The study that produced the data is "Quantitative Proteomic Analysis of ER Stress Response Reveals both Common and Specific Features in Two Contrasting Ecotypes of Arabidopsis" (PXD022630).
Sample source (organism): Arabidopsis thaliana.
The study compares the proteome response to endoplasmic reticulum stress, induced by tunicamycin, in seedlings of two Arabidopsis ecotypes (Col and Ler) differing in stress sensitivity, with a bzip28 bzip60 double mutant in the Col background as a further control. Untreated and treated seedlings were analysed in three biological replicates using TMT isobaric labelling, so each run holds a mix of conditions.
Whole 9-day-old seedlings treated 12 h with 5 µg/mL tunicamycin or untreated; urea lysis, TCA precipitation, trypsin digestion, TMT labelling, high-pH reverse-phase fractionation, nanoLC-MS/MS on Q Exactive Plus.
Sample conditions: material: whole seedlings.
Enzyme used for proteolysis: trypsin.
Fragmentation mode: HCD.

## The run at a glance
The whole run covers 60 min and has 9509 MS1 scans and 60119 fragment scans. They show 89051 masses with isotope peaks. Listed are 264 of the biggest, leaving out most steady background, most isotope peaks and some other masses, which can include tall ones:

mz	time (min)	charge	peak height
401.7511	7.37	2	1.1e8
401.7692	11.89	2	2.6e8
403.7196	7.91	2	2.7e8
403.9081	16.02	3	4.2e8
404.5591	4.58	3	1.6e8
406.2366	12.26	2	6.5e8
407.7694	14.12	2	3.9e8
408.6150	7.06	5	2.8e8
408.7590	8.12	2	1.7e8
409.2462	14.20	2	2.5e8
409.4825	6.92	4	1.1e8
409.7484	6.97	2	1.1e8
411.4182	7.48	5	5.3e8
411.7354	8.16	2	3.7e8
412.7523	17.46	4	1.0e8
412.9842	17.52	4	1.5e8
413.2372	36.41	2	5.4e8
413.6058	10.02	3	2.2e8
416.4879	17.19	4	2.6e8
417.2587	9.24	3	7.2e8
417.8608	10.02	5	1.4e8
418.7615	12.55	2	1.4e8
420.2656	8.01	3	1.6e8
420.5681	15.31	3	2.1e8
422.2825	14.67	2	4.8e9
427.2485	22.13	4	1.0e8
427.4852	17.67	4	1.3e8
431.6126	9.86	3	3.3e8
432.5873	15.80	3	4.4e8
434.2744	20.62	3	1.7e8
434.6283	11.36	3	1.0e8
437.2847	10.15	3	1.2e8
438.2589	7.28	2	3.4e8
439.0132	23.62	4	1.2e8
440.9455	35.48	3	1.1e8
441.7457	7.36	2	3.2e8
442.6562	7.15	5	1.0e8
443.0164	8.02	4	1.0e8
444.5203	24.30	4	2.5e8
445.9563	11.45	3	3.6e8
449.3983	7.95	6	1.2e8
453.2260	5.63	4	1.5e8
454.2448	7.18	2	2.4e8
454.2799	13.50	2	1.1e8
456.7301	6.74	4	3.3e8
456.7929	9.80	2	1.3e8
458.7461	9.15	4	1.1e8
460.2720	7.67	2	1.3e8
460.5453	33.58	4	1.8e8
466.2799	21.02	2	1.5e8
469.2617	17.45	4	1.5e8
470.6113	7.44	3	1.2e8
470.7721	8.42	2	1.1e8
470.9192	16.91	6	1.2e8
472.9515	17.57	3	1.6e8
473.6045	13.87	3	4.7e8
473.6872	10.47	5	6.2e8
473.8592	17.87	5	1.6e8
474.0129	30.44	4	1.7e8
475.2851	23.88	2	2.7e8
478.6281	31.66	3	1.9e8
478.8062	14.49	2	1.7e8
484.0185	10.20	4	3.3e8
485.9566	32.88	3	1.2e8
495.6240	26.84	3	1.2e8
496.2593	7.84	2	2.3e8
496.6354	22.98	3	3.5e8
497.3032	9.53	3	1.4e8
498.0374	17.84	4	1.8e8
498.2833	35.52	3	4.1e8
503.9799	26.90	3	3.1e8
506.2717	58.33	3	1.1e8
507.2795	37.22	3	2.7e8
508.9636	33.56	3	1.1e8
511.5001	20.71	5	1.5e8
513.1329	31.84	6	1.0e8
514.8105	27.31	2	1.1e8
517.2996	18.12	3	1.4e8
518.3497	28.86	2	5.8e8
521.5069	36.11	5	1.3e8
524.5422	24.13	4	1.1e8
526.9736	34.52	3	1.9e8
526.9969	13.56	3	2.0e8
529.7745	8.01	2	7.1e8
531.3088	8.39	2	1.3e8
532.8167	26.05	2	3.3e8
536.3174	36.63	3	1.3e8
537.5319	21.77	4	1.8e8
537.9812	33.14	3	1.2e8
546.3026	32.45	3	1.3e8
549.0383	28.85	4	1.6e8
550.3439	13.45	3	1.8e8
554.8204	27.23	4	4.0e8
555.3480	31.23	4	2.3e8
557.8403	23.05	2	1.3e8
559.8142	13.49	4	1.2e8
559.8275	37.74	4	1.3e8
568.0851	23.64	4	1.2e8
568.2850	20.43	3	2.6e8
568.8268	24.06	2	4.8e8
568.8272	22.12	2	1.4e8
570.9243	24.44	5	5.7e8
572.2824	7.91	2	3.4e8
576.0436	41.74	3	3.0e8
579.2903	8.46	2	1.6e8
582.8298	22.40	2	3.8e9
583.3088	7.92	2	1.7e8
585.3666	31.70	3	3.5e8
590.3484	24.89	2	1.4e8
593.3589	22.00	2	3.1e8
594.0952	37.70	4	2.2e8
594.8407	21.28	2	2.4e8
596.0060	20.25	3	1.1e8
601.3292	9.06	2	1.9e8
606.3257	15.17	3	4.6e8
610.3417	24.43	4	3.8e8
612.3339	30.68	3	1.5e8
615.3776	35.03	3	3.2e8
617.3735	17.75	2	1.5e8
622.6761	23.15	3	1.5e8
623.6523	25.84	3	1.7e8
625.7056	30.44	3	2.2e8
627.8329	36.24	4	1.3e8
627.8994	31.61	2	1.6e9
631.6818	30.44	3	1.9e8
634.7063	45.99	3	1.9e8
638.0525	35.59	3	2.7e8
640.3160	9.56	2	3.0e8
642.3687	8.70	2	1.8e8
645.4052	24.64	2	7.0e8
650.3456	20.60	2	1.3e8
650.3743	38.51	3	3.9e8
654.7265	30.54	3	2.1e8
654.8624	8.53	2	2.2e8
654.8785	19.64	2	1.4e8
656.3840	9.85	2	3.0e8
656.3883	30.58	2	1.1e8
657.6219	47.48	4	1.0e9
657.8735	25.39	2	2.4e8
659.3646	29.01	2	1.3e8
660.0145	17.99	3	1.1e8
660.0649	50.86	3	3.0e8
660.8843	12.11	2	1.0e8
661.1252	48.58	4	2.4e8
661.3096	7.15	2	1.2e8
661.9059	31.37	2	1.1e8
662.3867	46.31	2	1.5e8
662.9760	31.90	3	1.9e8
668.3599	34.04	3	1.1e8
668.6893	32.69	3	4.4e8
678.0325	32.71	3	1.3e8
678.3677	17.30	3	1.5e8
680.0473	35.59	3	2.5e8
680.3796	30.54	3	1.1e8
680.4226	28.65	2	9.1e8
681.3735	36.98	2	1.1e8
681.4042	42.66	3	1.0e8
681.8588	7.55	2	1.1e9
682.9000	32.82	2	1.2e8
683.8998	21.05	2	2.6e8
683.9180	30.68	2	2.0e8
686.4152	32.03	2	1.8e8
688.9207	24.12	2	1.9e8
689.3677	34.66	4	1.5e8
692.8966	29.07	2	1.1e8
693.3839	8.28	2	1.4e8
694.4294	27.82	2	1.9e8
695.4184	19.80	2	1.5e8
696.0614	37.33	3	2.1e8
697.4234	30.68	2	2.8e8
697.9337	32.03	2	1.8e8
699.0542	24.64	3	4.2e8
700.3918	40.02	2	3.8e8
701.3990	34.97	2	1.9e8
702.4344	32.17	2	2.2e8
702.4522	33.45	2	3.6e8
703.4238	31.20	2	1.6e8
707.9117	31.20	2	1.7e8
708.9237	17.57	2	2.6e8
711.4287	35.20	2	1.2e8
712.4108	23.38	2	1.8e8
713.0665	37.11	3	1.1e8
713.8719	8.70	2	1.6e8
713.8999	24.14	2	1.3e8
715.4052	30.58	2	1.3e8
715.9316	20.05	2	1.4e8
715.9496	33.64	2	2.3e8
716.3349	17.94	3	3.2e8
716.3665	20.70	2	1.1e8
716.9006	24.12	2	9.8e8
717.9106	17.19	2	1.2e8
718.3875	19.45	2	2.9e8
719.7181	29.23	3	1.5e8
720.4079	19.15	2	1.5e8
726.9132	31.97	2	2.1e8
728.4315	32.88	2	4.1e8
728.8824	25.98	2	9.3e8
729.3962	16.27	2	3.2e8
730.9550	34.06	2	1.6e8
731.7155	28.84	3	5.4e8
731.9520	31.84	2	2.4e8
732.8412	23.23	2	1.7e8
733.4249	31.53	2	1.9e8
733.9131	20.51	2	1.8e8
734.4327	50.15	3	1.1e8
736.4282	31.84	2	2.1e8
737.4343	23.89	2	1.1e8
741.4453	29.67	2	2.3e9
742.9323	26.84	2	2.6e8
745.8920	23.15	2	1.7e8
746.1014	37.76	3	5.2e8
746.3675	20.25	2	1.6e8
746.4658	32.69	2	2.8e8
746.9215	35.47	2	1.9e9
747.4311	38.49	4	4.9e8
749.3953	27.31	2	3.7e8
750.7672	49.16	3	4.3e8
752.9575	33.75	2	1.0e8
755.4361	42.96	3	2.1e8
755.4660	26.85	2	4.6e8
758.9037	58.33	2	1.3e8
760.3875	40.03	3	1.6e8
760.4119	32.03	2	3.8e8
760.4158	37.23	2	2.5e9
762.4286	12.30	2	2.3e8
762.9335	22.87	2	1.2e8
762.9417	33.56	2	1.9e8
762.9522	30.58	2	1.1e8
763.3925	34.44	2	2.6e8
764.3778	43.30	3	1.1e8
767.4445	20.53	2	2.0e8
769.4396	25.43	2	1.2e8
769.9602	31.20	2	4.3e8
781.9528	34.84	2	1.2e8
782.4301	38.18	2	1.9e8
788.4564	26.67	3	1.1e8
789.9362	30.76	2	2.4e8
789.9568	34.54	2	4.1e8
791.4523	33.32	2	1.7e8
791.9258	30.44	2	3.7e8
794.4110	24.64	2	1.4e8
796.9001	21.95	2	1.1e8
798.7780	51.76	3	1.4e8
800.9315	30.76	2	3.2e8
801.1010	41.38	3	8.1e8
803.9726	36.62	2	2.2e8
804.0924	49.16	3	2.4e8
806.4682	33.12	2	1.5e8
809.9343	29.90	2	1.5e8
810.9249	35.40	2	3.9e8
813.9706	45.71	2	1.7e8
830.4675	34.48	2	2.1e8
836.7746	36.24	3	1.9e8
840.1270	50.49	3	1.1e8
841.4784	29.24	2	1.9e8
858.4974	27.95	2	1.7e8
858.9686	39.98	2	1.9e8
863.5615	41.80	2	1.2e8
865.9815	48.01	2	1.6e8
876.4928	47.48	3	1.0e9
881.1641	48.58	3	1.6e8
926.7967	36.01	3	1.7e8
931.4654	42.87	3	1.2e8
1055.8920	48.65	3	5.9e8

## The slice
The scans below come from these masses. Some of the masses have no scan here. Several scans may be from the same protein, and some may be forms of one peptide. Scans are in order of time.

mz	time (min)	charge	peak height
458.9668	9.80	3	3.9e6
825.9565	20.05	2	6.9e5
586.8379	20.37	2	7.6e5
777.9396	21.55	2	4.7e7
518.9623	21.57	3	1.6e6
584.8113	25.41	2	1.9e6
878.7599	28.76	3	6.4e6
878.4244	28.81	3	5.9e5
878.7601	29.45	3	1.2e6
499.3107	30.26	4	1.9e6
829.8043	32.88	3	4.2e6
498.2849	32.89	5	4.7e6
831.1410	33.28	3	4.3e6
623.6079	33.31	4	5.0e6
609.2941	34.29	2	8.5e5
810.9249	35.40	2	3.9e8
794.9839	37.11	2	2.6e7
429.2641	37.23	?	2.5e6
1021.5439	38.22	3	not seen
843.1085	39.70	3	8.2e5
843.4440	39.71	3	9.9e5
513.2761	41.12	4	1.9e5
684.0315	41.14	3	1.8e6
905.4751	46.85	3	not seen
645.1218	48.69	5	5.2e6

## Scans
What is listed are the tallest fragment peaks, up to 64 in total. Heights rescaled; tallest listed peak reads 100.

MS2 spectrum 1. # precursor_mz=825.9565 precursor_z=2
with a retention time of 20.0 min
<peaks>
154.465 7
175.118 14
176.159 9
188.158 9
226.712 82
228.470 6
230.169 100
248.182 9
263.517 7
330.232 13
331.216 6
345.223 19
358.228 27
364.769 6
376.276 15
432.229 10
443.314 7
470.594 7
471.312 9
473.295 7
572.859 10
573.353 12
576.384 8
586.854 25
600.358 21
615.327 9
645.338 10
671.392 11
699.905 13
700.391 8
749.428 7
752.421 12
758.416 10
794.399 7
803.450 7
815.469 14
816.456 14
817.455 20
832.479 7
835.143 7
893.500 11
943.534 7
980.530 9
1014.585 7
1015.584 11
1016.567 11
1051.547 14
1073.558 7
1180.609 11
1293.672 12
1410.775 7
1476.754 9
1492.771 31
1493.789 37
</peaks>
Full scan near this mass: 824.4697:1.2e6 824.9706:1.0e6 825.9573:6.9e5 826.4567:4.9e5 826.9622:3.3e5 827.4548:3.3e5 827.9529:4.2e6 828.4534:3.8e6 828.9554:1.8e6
Top candidate: [+229.1629]-QLEASGK[+229.1629]PESF, 99%
Source protein: Oxygen-evolving enhancer protein 1-2, chloroplastic (PSBO2, Q9S841)
Annotated peaks: 230.169 whole tag, 358.228 b1, 586.854 b7^2+, 600.358 b3, 817.455 prec-NH3^2+, 1051.547 y8, 815.469 b6, 699.905 b9^2+, 330.232 a1, 573.353 internal ASGK[+229.1629], 1293.672 y10, 893.500 y6, 671.392 b4, 1180.609 y9, 758.416 b5, 980.530 y7, 471.312 b2, 443.314 a2

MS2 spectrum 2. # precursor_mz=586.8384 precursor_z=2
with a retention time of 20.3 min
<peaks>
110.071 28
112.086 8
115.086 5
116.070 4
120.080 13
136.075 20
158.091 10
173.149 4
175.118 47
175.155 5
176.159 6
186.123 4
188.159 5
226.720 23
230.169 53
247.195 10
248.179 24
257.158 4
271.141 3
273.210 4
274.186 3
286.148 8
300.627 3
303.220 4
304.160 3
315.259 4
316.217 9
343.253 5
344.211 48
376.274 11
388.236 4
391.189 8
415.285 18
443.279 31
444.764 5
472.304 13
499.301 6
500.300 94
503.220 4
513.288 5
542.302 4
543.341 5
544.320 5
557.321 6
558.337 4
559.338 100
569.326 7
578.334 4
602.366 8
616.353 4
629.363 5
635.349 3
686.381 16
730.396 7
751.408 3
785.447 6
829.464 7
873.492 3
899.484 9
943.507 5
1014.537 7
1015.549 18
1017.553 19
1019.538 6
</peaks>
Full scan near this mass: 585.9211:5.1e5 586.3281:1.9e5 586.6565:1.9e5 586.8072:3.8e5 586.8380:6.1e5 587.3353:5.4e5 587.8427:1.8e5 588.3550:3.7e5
Top candidate: [+229.1629]-NVWGVNVR, 99%
Source protein: Rhamnogalacturonase A/B/Epimerase-like pectate lyase domain-containing protein (AN1_LOCUS19115, A0A654FS51)
Annotated peaks: 230.169 whole tag, 344.211 b1, 175.118 y1, 443.279 b2, 415.285 a2, 686.381 b4, 158.091 y1-NH3, 899.484 b6, 316.217 a1, 112.086 R-NH3 immonium, 829.464 y7, 730.396 y6, 785.447 b5, 544.320 y5, 629.363 b3, 257.158 y2-NH3, 271.141 internal GVN, 274.186 y2

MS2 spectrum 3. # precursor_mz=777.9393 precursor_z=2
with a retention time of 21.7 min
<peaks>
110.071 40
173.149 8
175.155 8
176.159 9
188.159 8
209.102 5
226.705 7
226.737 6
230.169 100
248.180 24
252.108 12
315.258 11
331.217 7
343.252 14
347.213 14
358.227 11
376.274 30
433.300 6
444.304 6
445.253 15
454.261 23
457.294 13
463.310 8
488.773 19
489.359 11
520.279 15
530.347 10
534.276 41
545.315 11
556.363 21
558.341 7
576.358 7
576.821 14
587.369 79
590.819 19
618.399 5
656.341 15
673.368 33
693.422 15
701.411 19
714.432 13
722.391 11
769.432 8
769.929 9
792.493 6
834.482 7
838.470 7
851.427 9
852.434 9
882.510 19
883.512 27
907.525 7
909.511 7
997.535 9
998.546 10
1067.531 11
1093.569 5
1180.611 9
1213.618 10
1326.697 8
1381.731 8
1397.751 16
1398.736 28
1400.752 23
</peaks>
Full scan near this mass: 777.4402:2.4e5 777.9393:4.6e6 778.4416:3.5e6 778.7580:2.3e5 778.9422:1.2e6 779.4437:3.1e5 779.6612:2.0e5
Top candidate: [+229.1629]-LTYDEIQSK[+229.1629], 90%
Source protein: Oxygen-evolving enhancer protein 1-2, chloroplastic (PSBO2, Q9S841) (or a close relative)
Annotated peaks: 230.169 whole tag, 376.274 y1, 343.252 b1, 315.258 a1, 722.391 b4, 769.929 prec-NH3^2+ iso1, 852.434 b5 iso1, 851.427 b5, 463.310 y2, 769.432 prec-NH3^2+, 444.304 b2, 1093.569 y7-H2O

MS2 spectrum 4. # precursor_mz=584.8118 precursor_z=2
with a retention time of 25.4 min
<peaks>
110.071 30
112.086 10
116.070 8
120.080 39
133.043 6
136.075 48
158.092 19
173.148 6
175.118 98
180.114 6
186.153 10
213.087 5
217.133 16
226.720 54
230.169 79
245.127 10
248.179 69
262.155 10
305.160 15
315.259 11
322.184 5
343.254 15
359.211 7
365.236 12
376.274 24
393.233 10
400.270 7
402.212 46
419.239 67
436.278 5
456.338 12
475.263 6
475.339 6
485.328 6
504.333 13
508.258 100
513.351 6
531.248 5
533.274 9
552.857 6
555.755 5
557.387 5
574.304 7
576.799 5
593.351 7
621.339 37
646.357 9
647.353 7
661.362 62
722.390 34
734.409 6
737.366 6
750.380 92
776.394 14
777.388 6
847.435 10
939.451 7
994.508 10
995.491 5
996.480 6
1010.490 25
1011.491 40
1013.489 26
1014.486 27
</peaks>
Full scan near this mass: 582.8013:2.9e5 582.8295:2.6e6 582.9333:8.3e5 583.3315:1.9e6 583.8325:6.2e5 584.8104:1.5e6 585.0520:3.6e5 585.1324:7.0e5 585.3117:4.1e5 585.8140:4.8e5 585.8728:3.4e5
Top candidate: [+229.1629]-YDLEPFR, 99%
Source protein: mRNA guanylyltransferase (At3g09100, F4IYM6)
Annotated peaks: 508.258 b2, 175.118 y1, 750.380 b4, 230.169 whole tag, 419.239 y3, 661.362 y5, 136.075 Y immonium, 402.212 y3-NH3, 120.080 F immonium, 621.339 b3, 722.390 a4, 158.092 y1-NH3, 217.133 internal PF-CO, 305.160 y2-NH3, 776.394 y6, 365.236 a1, 245.127 internal PF, 112.086 R-NH3 immonium, 393.233 b1, 847.435 b5, 994.508 b6, 593.351 a3, 777.388 y6 iso1, 531.248 y4-NH3, 322.184 y2

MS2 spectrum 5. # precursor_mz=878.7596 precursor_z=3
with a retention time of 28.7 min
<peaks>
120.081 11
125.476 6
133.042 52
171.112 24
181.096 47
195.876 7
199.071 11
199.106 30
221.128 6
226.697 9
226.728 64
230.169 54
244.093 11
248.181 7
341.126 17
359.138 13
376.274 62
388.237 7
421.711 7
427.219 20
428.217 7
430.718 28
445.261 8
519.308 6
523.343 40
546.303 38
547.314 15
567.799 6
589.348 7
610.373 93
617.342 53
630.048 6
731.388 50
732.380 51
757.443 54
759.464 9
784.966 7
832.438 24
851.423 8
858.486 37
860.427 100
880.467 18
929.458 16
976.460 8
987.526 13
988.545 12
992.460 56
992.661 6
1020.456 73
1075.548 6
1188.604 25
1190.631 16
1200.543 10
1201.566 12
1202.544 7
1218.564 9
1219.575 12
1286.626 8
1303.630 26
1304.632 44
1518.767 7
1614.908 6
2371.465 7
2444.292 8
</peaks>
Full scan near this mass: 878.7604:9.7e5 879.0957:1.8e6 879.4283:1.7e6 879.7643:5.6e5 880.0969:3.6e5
Top candidate: [+229.1629]-GTGTAN[+0.9840]QC[+57.0215]PTIDGGSETFSFK[+229.1629], 70% / [+229.1629]-GTGTANQ[+0.9840]C[+57.0215]PTIDGGSETFSFK[+229.1629], 30%
Positional isomers that this scan does not fully resolve.
Source protein: Oxygen-evolving enhancer protein 1-2, chloroplastic (PSBO2, Q9S841) (or a close relative)
Annotated peaks for the leading candidate: 860.427 b7, 610.373 y3, 1020.456 b8, 376.274 y1, 992.460 a8, 230.169 whole tag, 757.443 y4, 617.342 b5, 133.042 C(cam) immonium, 181.096 internal PT-H2O, 523.343 y2, 546.303 b4, 858.486 y5, 199.106 internal PT, 1303.630 y10, 1188.604 y9, 171.112 internal PT-CO, 832.438 a7, 427.219 internal PTID, 341.126 internal C[+57.0215]PT-H2O, 547.314 b4 iso1, 359.138 internal C[+57.0215]PT, 987.526 y6, 988.545 y6 iso1, 1219.575 b10 iso1, 1201.566 b10-H2O iso1, 244.093 internal N[+0.9840]Q, 120.081 F immonium, 1200.543 b10-H2O, 1218.564 b10, 445.261 b3, 388.237 b2, 589.348 a5, 428.217 internal PTID iso1

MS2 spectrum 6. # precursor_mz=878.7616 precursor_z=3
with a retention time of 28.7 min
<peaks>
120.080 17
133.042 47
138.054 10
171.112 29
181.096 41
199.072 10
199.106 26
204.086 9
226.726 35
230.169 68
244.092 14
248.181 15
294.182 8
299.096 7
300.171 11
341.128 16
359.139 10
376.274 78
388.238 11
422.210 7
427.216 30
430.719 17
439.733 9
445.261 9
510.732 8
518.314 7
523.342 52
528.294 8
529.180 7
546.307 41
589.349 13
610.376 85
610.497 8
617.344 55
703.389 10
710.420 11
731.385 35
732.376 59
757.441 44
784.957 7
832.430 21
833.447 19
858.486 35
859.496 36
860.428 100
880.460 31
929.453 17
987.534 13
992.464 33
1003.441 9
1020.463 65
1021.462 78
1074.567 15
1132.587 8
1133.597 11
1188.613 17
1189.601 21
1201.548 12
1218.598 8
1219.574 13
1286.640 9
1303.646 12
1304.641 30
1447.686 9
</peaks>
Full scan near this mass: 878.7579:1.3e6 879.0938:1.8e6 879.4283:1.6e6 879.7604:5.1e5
Top candidate: [+229.1629]-GTGTAN[+0.9840]QC[+57.0215]PTIDGGSETFSFK[+229.1629], 75% / [+229.1629]-GTGTANQ[+0.9840]C[+57.0215]PTIDGGSETFSFK[+229.1629], 20%
Positional isomers that this scan does not fully resolve.
Source protein: Oxygen-evolving enhancer protein 1-2, chloroplastic (PSBO2, Q9S841) (or a close relative)
Annotated peaks for the leading candidate: 860.428 b7, 610.376 y3, 1021.462 b8 iso1, 376.274 y1, 230.169 whole tag, 1020.463 b8, 732.376 b6, 617.344 b5, 523.342 y2, 133.042 C(cam) immonium, 757.441 y4, 546.307 b4, 181.096 internal PT-H2O, 859.496 y5 iso1, 858.486 y5, 992.464 a8, 427.216 internal PTID, 171.112 internal PT-CO, 199.106 internal PT, 832.430 a7, 1189.601 y9 iso1, 833.447 a7 iso1, 1188.613 y9, 120.080 F immonium, 341.128 internal C[+57.0215]PT-H2O, 1074.567 y7, 244.092 internal N[+0.9840]Q, 987.534 y6, 589.349 a5, 1201.548 b10-NH3, 1303.646 y10, 388.238 b2, 359.139 internal C[+57.0215]PT, 445.261 b3, 1003.441 b8-NH3, 528.294 b4-H2O, 518.314 a4

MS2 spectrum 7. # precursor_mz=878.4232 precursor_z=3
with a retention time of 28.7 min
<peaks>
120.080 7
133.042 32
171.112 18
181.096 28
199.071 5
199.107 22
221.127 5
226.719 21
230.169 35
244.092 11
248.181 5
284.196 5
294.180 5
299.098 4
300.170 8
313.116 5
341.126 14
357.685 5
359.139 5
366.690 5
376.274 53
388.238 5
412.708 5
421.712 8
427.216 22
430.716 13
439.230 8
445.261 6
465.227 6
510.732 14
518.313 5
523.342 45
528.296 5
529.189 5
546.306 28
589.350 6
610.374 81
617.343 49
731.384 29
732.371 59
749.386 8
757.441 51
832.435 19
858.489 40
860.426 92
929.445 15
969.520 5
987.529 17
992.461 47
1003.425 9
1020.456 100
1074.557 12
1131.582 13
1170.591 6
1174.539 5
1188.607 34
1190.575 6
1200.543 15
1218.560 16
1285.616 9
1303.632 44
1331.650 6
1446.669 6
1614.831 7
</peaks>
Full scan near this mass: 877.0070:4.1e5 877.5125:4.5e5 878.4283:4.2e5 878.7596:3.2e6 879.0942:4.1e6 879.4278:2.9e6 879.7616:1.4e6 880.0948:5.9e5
Top candidate: [+229.1629]-GTGTANQC[+57.0215]PTIDGGSETFSFK[+229.1629], 90%
Source protein: Oxygen-evolving enhancer protein 1-2, chloroplastic (PSBO2, Q9S841) (or a close relative)
Annotated peaks: 610.374 y3, 376.274 y1, 757.441 y4, 617.343 b5, 523.342 y2, 1303.632 y10, 858.489 y5, 230.169 whole tag, 1188.607 y9, 133.042 C(cam) immonium, 731.384 b6, 546.306 b4, 181.096 internal PT-H2O, 427.216 internal PTID, 199.107 internal PT, 171.112 internal PT-CO, 987.529 y6, 1200.543 b10-NH3, 341.126 internal C[+57.0215]PT-H2O, 1131.582 y8, 1074.557 y7, 1285.616 y10-H2O, 120.080 F immonium, 1170.591 y9-H2O, 589.350 a5, 445.261 b3, 359.139 internal C[+57.0215]PT, 388.238 b2, 528.296 b4-H2O, 969.520 y6-H2O, 518.313 a4

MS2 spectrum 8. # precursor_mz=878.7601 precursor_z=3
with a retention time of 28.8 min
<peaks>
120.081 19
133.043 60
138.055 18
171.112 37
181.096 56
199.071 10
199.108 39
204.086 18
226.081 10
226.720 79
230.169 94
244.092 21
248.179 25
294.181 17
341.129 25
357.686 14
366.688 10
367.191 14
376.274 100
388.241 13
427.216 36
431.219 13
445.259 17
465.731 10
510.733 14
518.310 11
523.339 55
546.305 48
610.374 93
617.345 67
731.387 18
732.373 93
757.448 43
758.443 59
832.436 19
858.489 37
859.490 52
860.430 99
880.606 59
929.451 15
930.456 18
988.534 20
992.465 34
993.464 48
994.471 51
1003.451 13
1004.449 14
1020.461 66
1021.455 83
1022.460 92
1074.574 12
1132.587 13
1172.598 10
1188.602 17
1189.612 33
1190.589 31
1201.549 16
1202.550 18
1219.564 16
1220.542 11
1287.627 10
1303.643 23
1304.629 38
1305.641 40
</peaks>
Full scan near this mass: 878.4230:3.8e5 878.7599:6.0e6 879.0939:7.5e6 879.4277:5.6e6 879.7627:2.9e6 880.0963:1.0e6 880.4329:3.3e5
Relative to scan 7, the neutral mass is about 1.01 Da heavier. Recurring here: that scan's y1, y2, y3, y4, y5, y7, y9 and y10.
Top candidate: [+229.1629]-GTGTAN[+0.9840]QC[+57.0215]PTIDGGSETFSFK[+229.1629], 95%
Source protein: Oxygen-evolving enhancer protein 1-2, chloroplastic (PSBO2, Q9S841) (or a close relative)
Annotated peaks: 376.274 y1, 860.430 b7, 230.169 whole tag, 732.373 b6, 610.374 y3, 1022.460 b8 iso2, 1021.455 b8 iso1, 617.345 b5, 1020.461 b8, 133.043 C(cam) immonium, 523.339 y2, 546.305 b4, 757.448 y4, 858.489 y5, 427.216 internal PTID, 992.465 a8, 1303.643 y10, 832.436 a7, 120.081 F immonium, 1202.550 b10-NH3 iso1, 445.259 b3, 1188.602 y9, 1201.549 b10-NH3, 388.241 b2, 1074.574 y7, 518.310 a4

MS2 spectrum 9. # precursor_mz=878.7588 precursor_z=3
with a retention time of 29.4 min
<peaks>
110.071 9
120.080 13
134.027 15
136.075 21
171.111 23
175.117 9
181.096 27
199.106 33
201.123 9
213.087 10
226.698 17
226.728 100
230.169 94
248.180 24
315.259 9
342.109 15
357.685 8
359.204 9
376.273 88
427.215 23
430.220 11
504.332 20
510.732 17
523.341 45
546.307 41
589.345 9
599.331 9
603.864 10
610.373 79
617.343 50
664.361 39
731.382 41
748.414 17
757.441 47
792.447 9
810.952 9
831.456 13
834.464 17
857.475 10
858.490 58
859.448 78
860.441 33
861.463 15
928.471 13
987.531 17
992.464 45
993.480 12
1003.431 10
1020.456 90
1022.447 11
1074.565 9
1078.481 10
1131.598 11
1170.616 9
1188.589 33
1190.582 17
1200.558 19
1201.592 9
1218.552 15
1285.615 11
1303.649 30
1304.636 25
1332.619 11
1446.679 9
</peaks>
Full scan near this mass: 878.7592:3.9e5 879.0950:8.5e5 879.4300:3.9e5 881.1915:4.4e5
The same precursor as scan 8. A modification may sit on another residue here, which would move the fragments between the two sites. Recurring here: scan 8's y1, y2, y3, y4, y5, y7, y9 and y10.
Top candidate: [+229.1629]-GTGTANQ[+0.9840]C[+57.0215]PTIDGGSETFSFK[+229.1629], 95%
Source protein: Oxygen-evolving enhancer protein 1-2, chloroplastic (PSBO2, Q9S841) (or a close relative)
Annotated peaks: 230.169 whole tag, 1020.456 b8, 376.273 y1, 610.373 y3, 858.490 y5, 617.343 b5, 757.441 y4, 523.341 y2, 992.464 a8, 546.307 b4, 731.382 b6, 199.106 internal PT, 1188.589 y9, 1303.649 y10, 181.096 internal PT-H2O, 1304.636 y10 iso1, 171.111 internal PT-CO, 427.215 internal PTID, 1200.558 b10-H2O, 987.531 y6, 1218.552 b10, 120.080 F immonium, 993.480 a8 iso1, 1131.598 y8, 1285.615 y10-H2O, 1003.431 b8-NH3, 589.345 a5, 1446.679 b12, 599.331 b5-H2O, 1074.565 y7

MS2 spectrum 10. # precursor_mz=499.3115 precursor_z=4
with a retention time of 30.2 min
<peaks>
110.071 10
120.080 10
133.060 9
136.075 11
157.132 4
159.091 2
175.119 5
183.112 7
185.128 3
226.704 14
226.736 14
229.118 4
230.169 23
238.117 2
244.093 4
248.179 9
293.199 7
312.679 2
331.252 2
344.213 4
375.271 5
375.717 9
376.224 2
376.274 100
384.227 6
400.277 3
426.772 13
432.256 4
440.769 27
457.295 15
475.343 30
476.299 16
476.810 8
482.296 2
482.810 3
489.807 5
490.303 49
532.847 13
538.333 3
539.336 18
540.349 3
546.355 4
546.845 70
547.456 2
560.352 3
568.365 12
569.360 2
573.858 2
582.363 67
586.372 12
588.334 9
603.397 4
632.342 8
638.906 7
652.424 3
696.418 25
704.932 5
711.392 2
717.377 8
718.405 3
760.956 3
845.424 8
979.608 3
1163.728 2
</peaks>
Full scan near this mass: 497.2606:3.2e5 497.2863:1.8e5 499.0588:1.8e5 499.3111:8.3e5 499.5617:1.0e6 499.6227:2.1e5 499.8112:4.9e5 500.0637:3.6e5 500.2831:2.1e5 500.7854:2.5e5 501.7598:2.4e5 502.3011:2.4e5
Top candidate: [+229.1629]-FRPHLVLALDQVK[+229.1629], 99%
Source protein: Thiosulfate/3-mercaptopyruvate sulfurtransferase 2 (STR2, Q24JL3)
Annotated peaks: 376.274 y1, 546.845 b7^2+, 582.363 b8^2+, 490.303 b6^2+, 475.343 y2, 440.769 b5^2+, 696.418 b10^2+, 230.169 whole tag, 586.372 y3-NH3, 120.080 F immonium, 110.071 H immonium, 375.717 b4-NH3^2+, 638.906 b9^2+, 384.227 b4^2+, 603.397 y3, 432.256 b5-NH3^2+, 244.093 internal DQ, 157.132 internal LA-CO, 229.118 internal LD, 979.608 b6, 560.352 internal PHLVL, 538.333 b7-NH3^2+, 185.128 internal LA, 376.224 b4-NH3^2+ iso1, 1163.728 b8

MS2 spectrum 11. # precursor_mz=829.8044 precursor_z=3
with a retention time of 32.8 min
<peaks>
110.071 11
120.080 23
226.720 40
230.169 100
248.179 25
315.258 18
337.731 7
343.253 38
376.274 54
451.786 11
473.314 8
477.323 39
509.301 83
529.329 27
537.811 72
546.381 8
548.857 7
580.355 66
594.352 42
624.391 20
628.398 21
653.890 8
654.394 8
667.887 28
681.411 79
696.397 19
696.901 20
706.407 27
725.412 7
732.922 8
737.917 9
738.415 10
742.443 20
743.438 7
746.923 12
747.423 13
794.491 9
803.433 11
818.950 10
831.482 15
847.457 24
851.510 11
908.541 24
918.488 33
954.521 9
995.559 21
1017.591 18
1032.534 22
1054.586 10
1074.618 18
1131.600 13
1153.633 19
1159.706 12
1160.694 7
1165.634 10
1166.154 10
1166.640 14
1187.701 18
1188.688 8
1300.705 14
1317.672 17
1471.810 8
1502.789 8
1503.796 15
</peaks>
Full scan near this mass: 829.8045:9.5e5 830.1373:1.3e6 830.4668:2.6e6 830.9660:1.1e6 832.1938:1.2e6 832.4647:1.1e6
Top candidate: [+229.1629]-SK[+229.1629]VEDGIFGTSGGIGFTK[+229.1629], 99%
Source protein: Photosystem II 22 kDa protein, chloroplastic (PSBS, Q9XF91)
Annotated peaks: 230.169 whole tag, 509.301 b5^2+, 681.411 y4, 537.811 b6^2+, 376.274 y1, 594.352 b7^2+, 477.323 y2, 667.887 b8^2+, 847.457 b13^2+, 908.541 y7, 120.080 F immonium, 995.559 y8, 624.391 y3, 696.901 b9^2+ iso1, 696.397 b9^2+, 1153.633 y10, 1017.591 b5, 1187.701 b7, 1074.618 b6, 1300.705 y11, 747.423 b10^2+ iso1, 1159.706 a7, 746.923 b10^2+, 451.786 b4^2+, 851.510 y6, 818.950 b12^2+, 738.415 b10-NH3^2+, 737.917 b10-H2O^2+, 794.491 y5, 1188.688 b7 iso1, 337.731 b2^2+, 1160.694 a7 iso1

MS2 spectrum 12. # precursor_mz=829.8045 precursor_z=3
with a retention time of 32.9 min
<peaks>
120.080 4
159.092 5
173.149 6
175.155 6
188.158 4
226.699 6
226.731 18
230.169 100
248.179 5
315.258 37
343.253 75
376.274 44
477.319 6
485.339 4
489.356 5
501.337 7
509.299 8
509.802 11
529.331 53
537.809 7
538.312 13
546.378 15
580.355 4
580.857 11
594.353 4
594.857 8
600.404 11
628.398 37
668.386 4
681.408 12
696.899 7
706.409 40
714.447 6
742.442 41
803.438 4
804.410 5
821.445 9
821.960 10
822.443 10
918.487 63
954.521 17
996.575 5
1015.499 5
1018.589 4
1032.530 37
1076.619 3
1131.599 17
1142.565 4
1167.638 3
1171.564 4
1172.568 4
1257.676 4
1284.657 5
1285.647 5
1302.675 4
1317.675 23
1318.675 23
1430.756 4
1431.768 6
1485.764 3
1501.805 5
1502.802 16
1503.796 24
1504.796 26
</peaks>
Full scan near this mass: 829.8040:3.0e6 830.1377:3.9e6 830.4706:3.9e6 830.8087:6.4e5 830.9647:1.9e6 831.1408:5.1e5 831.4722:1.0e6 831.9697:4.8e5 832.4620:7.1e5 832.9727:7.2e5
Same precursor as scan 11 and at about the same time. The peaks in common include scan 11's b5^2+, b6^2+, b7^2+, y1, y2 and y4.
Top candidate: [+229.1629]-SK[+229.1629]VEDGIFGTSGGIGFTK[+229.1629], 90%
Source protein: Photosystem II 22 kDa protein, chloroplastic (PSBS, Q9XF91)
Annotated peaks: 230.169 whole tag, 376.274 y1, 681.408 y4, 509.299 b5^2+, 537.809 b6^2+, 477.319 y2, 594.353 b7^2+, 120.080 F immonium

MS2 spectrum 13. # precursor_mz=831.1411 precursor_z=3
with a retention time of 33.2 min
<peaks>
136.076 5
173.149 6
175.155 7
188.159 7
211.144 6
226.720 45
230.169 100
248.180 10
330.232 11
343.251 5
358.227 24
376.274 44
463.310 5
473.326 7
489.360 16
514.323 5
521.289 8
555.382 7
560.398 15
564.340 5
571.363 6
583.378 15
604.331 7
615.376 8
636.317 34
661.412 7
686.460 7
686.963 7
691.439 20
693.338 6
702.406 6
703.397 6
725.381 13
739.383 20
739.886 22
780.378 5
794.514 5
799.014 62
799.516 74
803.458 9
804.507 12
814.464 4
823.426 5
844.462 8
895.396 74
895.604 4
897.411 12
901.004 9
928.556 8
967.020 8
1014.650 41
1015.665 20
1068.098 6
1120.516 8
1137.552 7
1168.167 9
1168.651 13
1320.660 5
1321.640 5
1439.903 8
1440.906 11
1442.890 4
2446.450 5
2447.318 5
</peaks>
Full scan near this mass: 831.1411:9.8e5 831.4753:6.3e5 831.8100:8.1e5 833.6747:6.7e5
Top candidate: [+229.1629]-QYDGSDPQK[+229.1629]PLLMAIK[+229.1629], 99%
Source protein: Membrane steroid-binding protein 1 (MSBP1, Q9XFM6)
Annotated peaks: 230.169 whole tag, 895.396 b6, 799.516 y10^2+ iso1, 799.014 y10^2+, 376.274 y1, 1014.650 y7, 636.317 b3, 358.227 b1, 739.886 b9^2+ iso1, 1015.665 y7 iso1, 739.383 b9^2+, 691.439 y4, 489.360 y2, 560.398 y3, 583.378 internal PQK[+229.1629], 804.507 y5, 330.232 a1, 901.004 b12^2+, 844.462 b11^2+, 521.289 b2, 1120.516 b8, 928.556 y13^2+, 686.963 y8^2+ iso1, 686.460 y8^2+, 693.338 b4, 211.144 internal PL, 780.378 b5, 136.076 Y immonium

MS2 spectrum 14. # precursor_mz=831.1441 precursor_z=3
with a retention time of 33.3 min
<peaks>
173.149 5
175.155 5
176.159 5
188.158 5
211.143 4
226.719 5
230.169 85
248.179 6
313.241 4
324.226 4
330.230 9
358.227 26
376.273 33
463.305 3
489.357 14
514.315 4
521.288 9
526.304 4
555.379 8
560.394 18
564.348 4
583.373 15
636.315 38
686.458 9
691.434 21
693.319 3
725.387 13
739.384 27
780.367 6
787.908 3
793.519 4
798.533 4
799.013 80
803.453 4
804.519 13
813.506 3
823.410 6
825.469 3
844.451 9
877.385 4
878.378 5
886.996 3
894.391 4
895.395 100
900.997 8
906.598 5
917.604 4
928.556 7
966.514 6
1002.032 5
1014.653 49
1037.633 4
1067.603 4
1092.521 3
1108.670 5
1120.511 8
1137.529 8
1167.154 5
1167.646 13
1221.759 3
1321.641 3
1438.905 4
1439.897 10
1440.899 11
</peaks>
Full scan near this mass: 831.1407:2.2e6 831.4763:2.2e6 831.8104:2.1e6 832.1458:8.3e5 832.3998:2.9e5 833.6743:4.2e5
The same precursor as scan 13 and at about the same time. Shared peaks include that scan's y2, y3, y4, y5, y7, y8^2+, y10^2+ and y13^2+.
Top candidate: [+229.1629]-QYDGSDPQK[+229.1629]PLLMAIK[+229.1629], 99%
Source protein: Membrane steroid-binding protein 1 (MSBP1, Q9XFM6)
Annotated peaks: 895.395 b6, 230.169 whole tag, 799.013 y10^2+, 1014.653 y7, 636.315 b3, 376.273 y1, 739.384 b9^2+, 358.227 b1, 691.434 y4, 560.394 y3, 583.373 internal PQK[+229.1629], 489.357 y2, 804.519 y5, 844.451 b11^2+, 521.288 b2, 330.230 a1, 686.458 y8^2+, 1120.511 b8, 900.997 b12^2+, 928.556 y13^2+, 966.514 b13^2+, 780.367 b5, 1002.032 b14^2+, 878.378 b6-H2O iso1, 906.598 internal PQK[+229.1629]PLL, 917.604 y6, 1067.603 y15^2+, 877.385 b6-H2O, 526.304 internal PLLMA, 793.519 internal PQK[+229.1629]PL, 211.143 internal PL, 324.226 internal PLL, 825.469 prec-NH3^3+, 1092.521 a8, 787.908 b10^2+

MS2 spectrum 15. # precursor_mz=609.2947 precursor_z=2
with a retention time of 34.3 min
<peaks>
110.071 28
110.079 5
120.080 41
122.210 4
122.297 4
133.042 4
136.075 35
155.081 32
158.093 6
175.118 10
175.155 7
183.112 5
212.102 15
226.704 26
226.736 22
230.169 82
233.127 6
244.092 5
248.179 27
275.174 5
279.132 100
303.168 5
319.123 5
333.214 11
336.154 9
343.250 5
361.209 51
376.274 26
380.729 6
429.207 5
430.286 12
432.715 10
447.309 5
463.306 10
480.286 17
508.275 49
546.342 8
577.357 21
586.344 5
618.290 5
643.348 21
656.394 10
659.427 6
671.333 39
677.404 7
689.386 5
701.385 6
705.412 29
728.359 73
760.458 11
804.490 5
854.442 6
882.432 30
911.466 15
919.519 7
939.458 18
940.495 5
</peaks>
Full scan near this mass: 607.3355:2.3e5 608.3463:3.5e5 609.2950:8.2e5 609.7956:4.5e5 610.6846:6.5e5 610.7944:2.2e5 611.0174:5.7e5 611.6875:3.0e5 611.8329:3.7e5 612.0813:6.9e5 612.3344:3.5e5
Top candidate: [+229.1629]-MFYGPGGPY, 99%
Source protein: Membrane steroid-binding protein 1 (MSBP1, Q9XFM6) (or a close relative)
Annotated peaks: 279.132 y2, 230.169 whole tag, 728.359 b4, 361.209 b1, 508.275 b2, 120.080 F immonium, 671.333 b3, 136.075 Y immonium, 155.081 internal GP, 882.432 b6, 643.348 a3, 939.458 b7, 480.286 a2, 911.466 a7, 212.102 internal GPG, 333.214 a1, 336.154 y3, 854.442 a6

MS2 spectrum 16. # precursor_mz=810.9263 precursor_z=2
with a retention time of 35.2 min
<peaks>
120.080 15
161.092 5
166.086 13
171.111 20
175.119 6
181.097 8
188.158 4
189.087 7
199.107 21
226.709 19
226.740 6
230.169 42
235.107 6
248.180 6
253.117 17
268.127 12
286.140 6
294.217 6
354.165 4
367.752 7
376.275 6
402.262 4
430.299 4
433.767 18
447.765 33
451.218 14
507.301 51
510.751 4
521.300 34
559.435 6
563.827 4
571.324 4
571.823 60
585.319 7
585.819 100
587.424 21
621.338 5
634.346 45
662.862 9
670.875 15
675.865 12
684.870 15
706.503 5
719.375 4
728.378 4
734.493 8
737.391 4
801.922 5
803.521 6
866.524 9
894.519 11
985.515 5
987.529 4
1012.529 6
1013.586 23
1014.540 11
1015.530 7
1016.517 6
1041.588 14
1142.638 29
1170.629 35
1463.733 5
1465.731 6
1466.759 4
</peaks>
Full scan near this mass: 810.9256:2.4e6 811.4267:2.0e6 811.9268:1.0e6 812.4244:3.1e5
Top candidate: [+229.1629]-K[+229.1629]FC[+57.0215]FEPTSF, 99%
Source protein: Oxygen-evolving enhancer protein 1-2, chloroplastic (PSBO2, Q9S841) (or a close relative)
Annotated peaks: 585.819 b5^2+, 634.346 b6^2+, 230.169 whole tag, 1170.629 b5, 521.300 b4^2+, 1142.638 a5, 1013.586 a4, 587.424 b1, 199.107 internal PT, 171.111 internal PT-CO, 253.117 y2, 684.870 b7^2+, 120.080 F immonium, 1041.588 b4, 451.218 y4, 166.086 y1, 675.865 b7-H2O^2+, 268.127 internal PTS-H2O, 894.519 b3, 866.524 a3, 181.097 internal PT-H2O, 734.493 b2, 189.087 internal TS, 559.435 a1, 235.107 y2-H2O, 286.140 internal PTS, 161.092 internal TS-CO, 801.922 prec-H2O^2+, 706.503 a2, 354.165 y3, 728.378 b8^2+, 719.375 b8-H2O^2+

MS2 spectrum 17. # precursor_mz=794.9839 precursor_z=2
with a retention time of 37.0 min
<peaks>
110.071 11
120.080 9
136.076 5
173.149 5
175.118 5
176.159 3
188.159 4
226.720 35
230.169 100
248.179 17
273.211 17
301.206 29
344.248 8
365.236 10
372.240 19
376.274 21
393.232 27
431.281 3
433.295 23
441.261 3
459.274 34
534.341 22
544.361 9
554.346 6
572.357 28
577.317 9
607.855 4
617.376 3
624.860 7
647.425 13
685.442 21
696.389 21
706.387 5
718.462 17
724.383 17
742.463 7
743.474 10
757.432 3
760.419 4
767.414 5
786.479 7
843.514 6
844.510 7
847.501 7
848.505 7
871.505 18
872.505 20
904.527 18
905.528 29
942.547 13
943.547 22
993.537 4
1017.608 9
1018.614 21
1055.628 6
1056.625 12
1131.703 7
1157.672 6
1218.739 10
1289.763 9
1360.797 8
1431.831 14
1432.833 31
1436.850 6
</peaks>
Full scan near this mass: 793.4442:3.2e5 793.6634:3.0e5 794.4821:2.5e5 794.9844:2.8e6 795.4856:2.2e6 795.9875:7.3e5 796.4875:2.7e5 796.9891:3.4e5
Top candidate: [+229.1629]-AASLLGEALTGK[+229.1629], 99%
Source protein: Photosystem II 22 kDa protein, chloroplastic (PSBS, Q9XF91)
Annotated peaks: 230.169 whole tag, 459.274 b3, 301.206 b1, 572.357 b4, 433.295 y2, 534.341 y3, 685.442 b5, 376.274 y1, 372.240 b2, 904.527 y7, 871.505 b7, 718.462 y5, 273.211 a1, 942.547 b8, 647.425 y4, 544.361 a4, 1017.608 y8, 344.248 a2, 742.463 b6, 847.501 y6, 1055.628 b9, 554.346 b4-H2O, 843.514 a7, 431.281 a3, 441.261 b3-H2O

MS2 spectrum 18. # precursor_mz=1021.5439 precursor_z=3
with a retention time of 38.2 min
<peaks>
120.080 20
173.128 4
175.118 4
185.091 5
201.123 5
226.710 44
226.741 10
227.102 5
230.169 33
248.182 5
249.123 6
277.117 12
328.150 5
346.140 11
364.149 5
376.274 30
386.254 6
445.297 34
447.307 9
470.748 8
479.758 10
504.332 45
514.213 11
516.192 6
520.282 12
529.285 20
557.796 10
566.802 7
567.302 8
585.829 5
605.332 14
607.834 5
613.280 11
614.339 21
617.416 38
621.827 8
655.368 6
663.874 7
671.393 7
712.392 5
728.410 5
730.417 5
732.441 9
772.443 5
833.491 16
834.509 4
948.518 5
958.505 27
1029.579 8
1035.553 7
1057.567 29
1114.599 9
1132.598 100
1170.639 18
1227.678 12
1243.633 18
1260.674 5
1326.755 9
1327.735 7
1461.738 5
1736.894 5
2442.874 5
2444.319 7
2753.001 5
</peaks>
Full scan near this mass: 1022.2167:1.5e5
Top candidate: SK[+229.1629]PETGEVIGVFESLQPSDTDLGAK[+229.1629], 98%
Source protein: Oxygen-evolving enhancer protein 1-2, chloroplastic (PSBO2, Q9S841) (or a close relative)
Annotated peaks: 1132.598 y9, 504.332 y3, 617.416 y4, 445.297 b2, 230.169 whole tag, 376.274 y1, 1057.567 b8, 958.505 b7, 614.339 b10^2+, 529.285 b8^2+, 120.080 F immonium, 1243.633 y10-NH3, 1170.639 b9, 833.491 y6, 605.332 b10-H2O^2+, 1227.678 b10, 277.117 internal FE, 520.282 b8-H2O^2+, 613.280 internal PETGEV, 346.140 internal FES-H2O, 514.213 internal PETGE, 479.758 b7^2+, 557.796 y9-H2O^2+, 1326.755 b11, 732.441 y5, 1114.599 y9-H2O, 447.307 y2, 567.302 y9^2+ iso1, 621.827 y10-H2O^2+, 470.748 b7-H2O^2+, 1029.579 a8, 663.874 b11^2+, 566.802 y9^2+, 671.393 b4, 1035.553 y8, 655.368 b11-NH3^2+, 249.123 internal FE-CO, 516.192 internal PSDTD, 585.829 b9^2+, 201.123 internal SL, 948.518 y7, 1260.674 y10, 328.150 internal PET, 772.443 b5, 728.410 b12-H2O^2+, 227.102 internal PE, 364.149 internal FES, 1736.894 y14, 185.091 internal PS, 173.128 internal SL-CO

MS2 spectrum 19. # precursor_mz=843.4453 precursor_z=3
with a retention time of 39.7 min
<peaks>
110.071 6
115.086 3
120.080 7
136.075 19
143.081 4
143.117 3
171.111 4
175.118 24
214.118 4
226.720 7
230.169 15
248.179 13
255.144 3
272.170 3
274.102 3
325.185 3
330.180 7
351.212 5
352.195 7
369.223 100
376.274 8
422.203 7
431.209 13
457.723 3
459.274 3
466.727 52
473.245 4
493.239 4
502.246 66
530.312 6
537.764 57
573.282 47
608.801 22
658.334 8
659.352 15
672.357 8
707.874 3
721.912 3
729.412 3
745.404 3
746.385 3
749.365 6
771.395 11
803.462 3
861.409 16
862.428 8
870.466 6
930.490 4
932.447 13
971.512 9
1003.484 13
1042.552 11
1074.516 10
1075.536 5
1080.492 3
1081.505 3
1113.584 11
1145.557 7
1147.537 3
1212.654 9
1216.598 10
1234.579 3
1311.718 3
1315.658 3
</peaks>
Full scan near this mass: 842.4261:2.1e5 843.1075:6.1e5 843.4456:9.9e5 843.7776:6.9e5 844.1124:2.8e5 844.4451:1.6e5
Top candidate: [+229.1629]-TQAESDAAAAAVVAATVVSTDPPR as its M+1 isotope, 99%
Source protein: HMG-Y-related protein A (HMGA, Q43386)
Annotated peaks: 369.223 y3, 175.118 y1, 861.409 b6, 230.169 whole tag, 659.352 b4, 1003.484 b8, 932.447 b7, 1113.584 y11, 1042.552 y10, 771.395 y7, 1216.598 b11, 1074.516 b9, 1212.654 y12, 971.512 y9, 1145.557 b10, 352.195 y3-NH3, 530.312 b3, 870.466 y8, 351.212 y3-H2O, 1075.536 b9 iso1, 143.081 internal AA, 214.118 internal AAA, 171.111 internal AV, 1315.658 b12, 746.385 b5, 255.144 y2-NH3, 1311.718 y13, 272.170 y2, 459.274 b2, 143.117 internal AV-CO, 115.086 internal AA-CO, 274.102 internal SDA

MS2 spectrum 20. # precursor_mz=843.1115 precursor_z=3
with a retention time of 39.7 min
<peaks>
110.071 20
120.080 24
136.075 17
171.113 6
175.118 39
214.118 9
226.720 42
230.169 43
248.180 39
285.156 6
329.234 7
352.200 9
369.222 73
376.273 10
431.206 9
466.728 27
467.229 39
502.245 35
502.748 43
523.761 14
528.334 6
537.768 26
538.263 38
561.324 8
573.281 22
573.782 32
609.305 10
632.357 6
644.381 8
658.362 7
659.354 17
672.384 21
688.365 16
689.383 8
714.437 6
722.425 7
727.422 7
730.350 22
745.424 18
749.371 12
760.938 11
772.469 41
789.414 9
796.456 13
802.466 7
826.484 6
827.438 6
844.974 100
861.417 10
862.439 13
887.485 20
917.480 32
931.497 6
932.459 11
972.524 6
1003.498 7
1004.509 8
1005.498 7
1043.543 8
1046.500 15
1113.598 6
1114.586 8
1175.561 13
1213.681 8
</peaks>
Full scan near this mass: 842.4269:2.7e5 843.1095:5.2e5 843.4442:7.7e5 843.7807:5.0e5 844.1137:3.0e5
Top candidate: [+229.1629]-TQAESDAAAAAVVAATVVSTDPPR, 90%
Source protein: HMG-Y-related protein A (HMGA, Q43386)
Annotated peaks: 369.222 y3, 230.169 whole tag, 467.229 y4-NH3, 175.118 y1, 659.354 b4, 932.459 b7, 861.417 b6, 352.200 y3-NH3, 789.414 y17-H2O^2+, 1114.586 y11 iso1, 1004.509 b8 iso1, 727.422 y15^2+, 1003.498 b8, 1005.498 b8 iso2, 1113.598 y11

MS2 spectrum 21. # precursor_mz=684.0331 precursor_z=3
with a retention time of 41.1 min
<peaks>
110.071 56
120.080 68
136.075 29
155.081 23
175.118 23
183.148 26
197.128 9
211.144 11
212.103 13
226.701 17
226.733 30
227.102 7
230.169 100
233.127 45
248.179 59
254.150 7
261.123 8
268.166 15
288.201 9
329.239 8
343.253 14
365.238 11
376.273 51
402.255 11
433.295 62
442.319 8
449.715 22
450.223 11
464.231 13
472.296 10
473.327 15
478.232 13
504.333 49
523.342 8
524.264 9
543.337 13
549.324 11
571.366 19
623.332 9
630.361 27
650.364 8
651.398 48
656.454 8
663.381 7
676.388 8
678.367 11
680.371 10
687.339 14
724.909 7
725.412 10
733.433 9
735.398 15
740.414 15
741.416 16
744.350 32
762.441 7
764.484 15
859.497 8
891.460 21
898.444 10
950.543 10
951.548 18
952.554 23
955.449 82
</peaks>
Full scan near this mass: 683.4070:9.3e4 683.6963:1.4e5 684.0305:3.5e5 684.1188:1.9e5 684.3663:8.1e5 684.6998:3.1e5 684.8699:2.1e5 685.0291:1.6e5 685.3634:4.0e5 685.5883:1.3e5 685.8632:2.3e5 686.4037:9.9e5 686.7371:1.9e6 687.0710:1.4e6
Top candidate: [+229.1629]-M[+15.9949]FYGPGGPYALFAGK[+229.1629], 99%
Source protein: Membrane steroid-binding protein 1 (MSBP1, Q9XFM6) (or a close relative)
Annotated peaks: 230.169 whole tag, 955.449 b7, 120.080 F immonium, 433.295 y2, 376.273 y1, 504.333 y3, 651.398 y4, 744.350 b4, 136.075 Y immonium, 891.460 b7-CH4SO, 764.484 y5, 687.339 b3, 212.103 internal GPG, 678.367 prec-NH3^3+, 898.444 b6, 524.264 b2, 623.332 b3-CH4SO

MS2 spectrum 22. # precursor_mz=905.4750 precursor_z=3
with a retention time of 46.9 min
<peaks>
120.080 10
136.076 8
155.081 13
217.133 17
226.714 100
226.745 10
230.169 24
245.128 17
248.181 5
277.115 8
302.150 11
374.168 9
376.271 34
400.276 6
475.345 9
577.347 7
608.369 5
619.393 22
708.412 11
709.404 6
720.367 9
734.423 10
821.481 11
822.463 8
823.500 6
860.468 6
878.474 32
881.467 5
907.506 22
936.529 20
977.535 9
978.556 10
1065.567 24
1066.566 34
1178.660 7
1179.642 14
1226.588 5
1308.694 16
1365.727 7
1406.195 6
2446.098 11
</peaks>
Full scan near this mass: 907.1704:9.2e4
Top candidate: [+229.1629]-LTYTLDEIEGPFEVGSDGSVK[+229.1629], 99%
Source protein: Oxygen-evolving enhancer protein 1-2, chloroplastic (PSBO2, Q9S841)
Annotated peaks: 376.271 y1, 878.474 y7, 230.169 whole tag, 1065.567 b7, 619.393 y4, 936.529 b6, 708.412 b4, 302.150 internal GPF, 821.481 b5, 120.080 F immonium, 734.423 y5, 374.168 internal PFE, 977.535 y8, 475.345 y2, 136.076 Y immonium, 1178.660 b8, 709.404 b4 iso1, 860.468 y7-H2O

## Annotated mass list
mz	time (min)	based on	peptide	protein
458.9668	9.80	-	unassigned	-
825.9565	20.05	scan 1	[+229.1629]-QLEASGK[+229.1629]PESF	PSBO2
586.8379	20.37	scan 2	[+229.1629]-NVWGVNVR	Rhamnogalacturonase A/B/Epimerase-like pectate lyase domain-containing protein (A0A654FS51)
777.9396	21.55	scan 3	[+229.1629]-LTYDEIQSK[+229.1629]	PSBO2 (or a close relative)
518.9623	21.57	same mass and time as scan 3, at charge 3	[+229.1629]-LTYDEIQSK[+229.1629]	PSBO2 (or a close relative)
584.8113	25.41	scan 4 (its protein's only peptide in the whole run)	[+229.1629]-YDLEPFR	mRNA guanylyltransferase (F4IYM6) (rests on one peptide)
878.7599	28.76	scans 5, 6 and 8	[+229.1629]-GTGTAN[+0.9840]QC[+57.0215]PTIDGGSETFSFK[+229.1629]	PSBO2 (or a close relative)
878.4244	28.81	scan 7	[+229.1629]-GTGTANQC[+57.0215]PTIDGGSETFSFK[+229.1629]	PSBO2 (or a close relative)
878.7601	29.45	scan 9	[+229.1629]-GTGTANQ[+0.9840]C[+57.0215]PTIDGGSETFSFK[+229.1629]	PSBO2 (or a close relative)
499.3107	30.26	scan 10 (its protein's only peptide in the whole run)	[+229.1629]-FRPHLVLALDQVK[+229.1629]	STR2 (rests on one peptide)
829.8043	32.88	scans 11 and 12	[+229.1629]-SK[+229.1629]VEDGIFGTSGGIGFTK[+229.1629]	PSBS
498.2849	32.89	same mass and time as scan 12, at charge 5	[+229.1629]-SK[+229.1629]VEDGIFGTSGGIGFTK[+229.1629]	PSBS
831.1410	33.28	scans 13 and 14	[+229.1629]-QYDGSDPQK[+229.1629]PLLMAIK[+229.1629]	MSBP1
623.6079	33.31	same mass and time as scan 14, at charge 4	[+229.1629]-QYDGSDPQK[+229.1629]PLLMAIK[+229.1629]	MSBP1
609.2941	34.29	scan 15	[+229.1629]-MFYGPGGPY	MSBP1 (or a close relative)
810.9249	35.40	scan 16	[+229.1629]-K[+229.1629]FC[+57.0215]FEPTSF	PSBO2 (or a close relative)
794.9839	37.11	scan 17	[+229.1629]-AASLLGEALTGK[+229.1629]	PSBS
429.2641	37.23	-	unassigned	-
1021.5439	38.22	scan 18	SK[+229.1629]PETGEVIGVFESLQPSDTDLGAK[+229.1629]	PSBO2 (or a close relative)
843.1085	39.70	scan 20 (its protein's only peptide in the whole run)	[+229.1629]-TQAESDAAAAAVVAATVVSTDPPR	HMGA (rests on one peptide)
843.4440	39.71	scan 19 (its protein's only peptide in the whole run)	[+229.1629]-TQAESDAAAAAVVAATVVSTDPPR as its M+1 isotope	HMGA (rests on one peptide)
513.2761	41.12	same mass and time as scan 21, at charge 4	[+229.1629]-M[+15.9949]FYGPGGPYALFAGK[+229.1629]	MSBP1 (or a close relative)
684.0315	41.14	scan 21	[+229.1629]-M[+15.9949]FYGPGGPYALFAGK[+229.1629]	MSBP1 (or a close relative)
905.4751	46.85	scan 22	[+229.1629]-LTYTLDEIEGPFEVGSDGSVK[+229.1629]	PSBO2
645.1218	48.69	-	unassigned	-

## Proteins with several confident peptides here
- Scans 1, 3, 5, 6, 7, 8, 9, 16, 18 and 22: 6 peptides of Oxygen-evolving enhancer protein 1-2, chloroplastic (PSBO2, Q9S841). These scans cover residues 91-99, 106-126, 134-142, 166-186, 216-226 and 291-315 of its 331 residues. 4 of the peptides could also come from a close relative.
- Scans 11, 12 and 17: 2 peptides of Photosystem II 22 kDa protein, chloroplastic (PSBS, Q9XF91). These scans cover residues 70-87 and 102-113 of its 265 residues.
- Scans 13, 14, 15 and 21: 3 peptides of Membrane steroid-binding protein 1 (MSBP1, Q9XFM6). These scans cover residues 82-97 and 108-122 of its 220 residues. 2 of the peptides could also come from a close relative.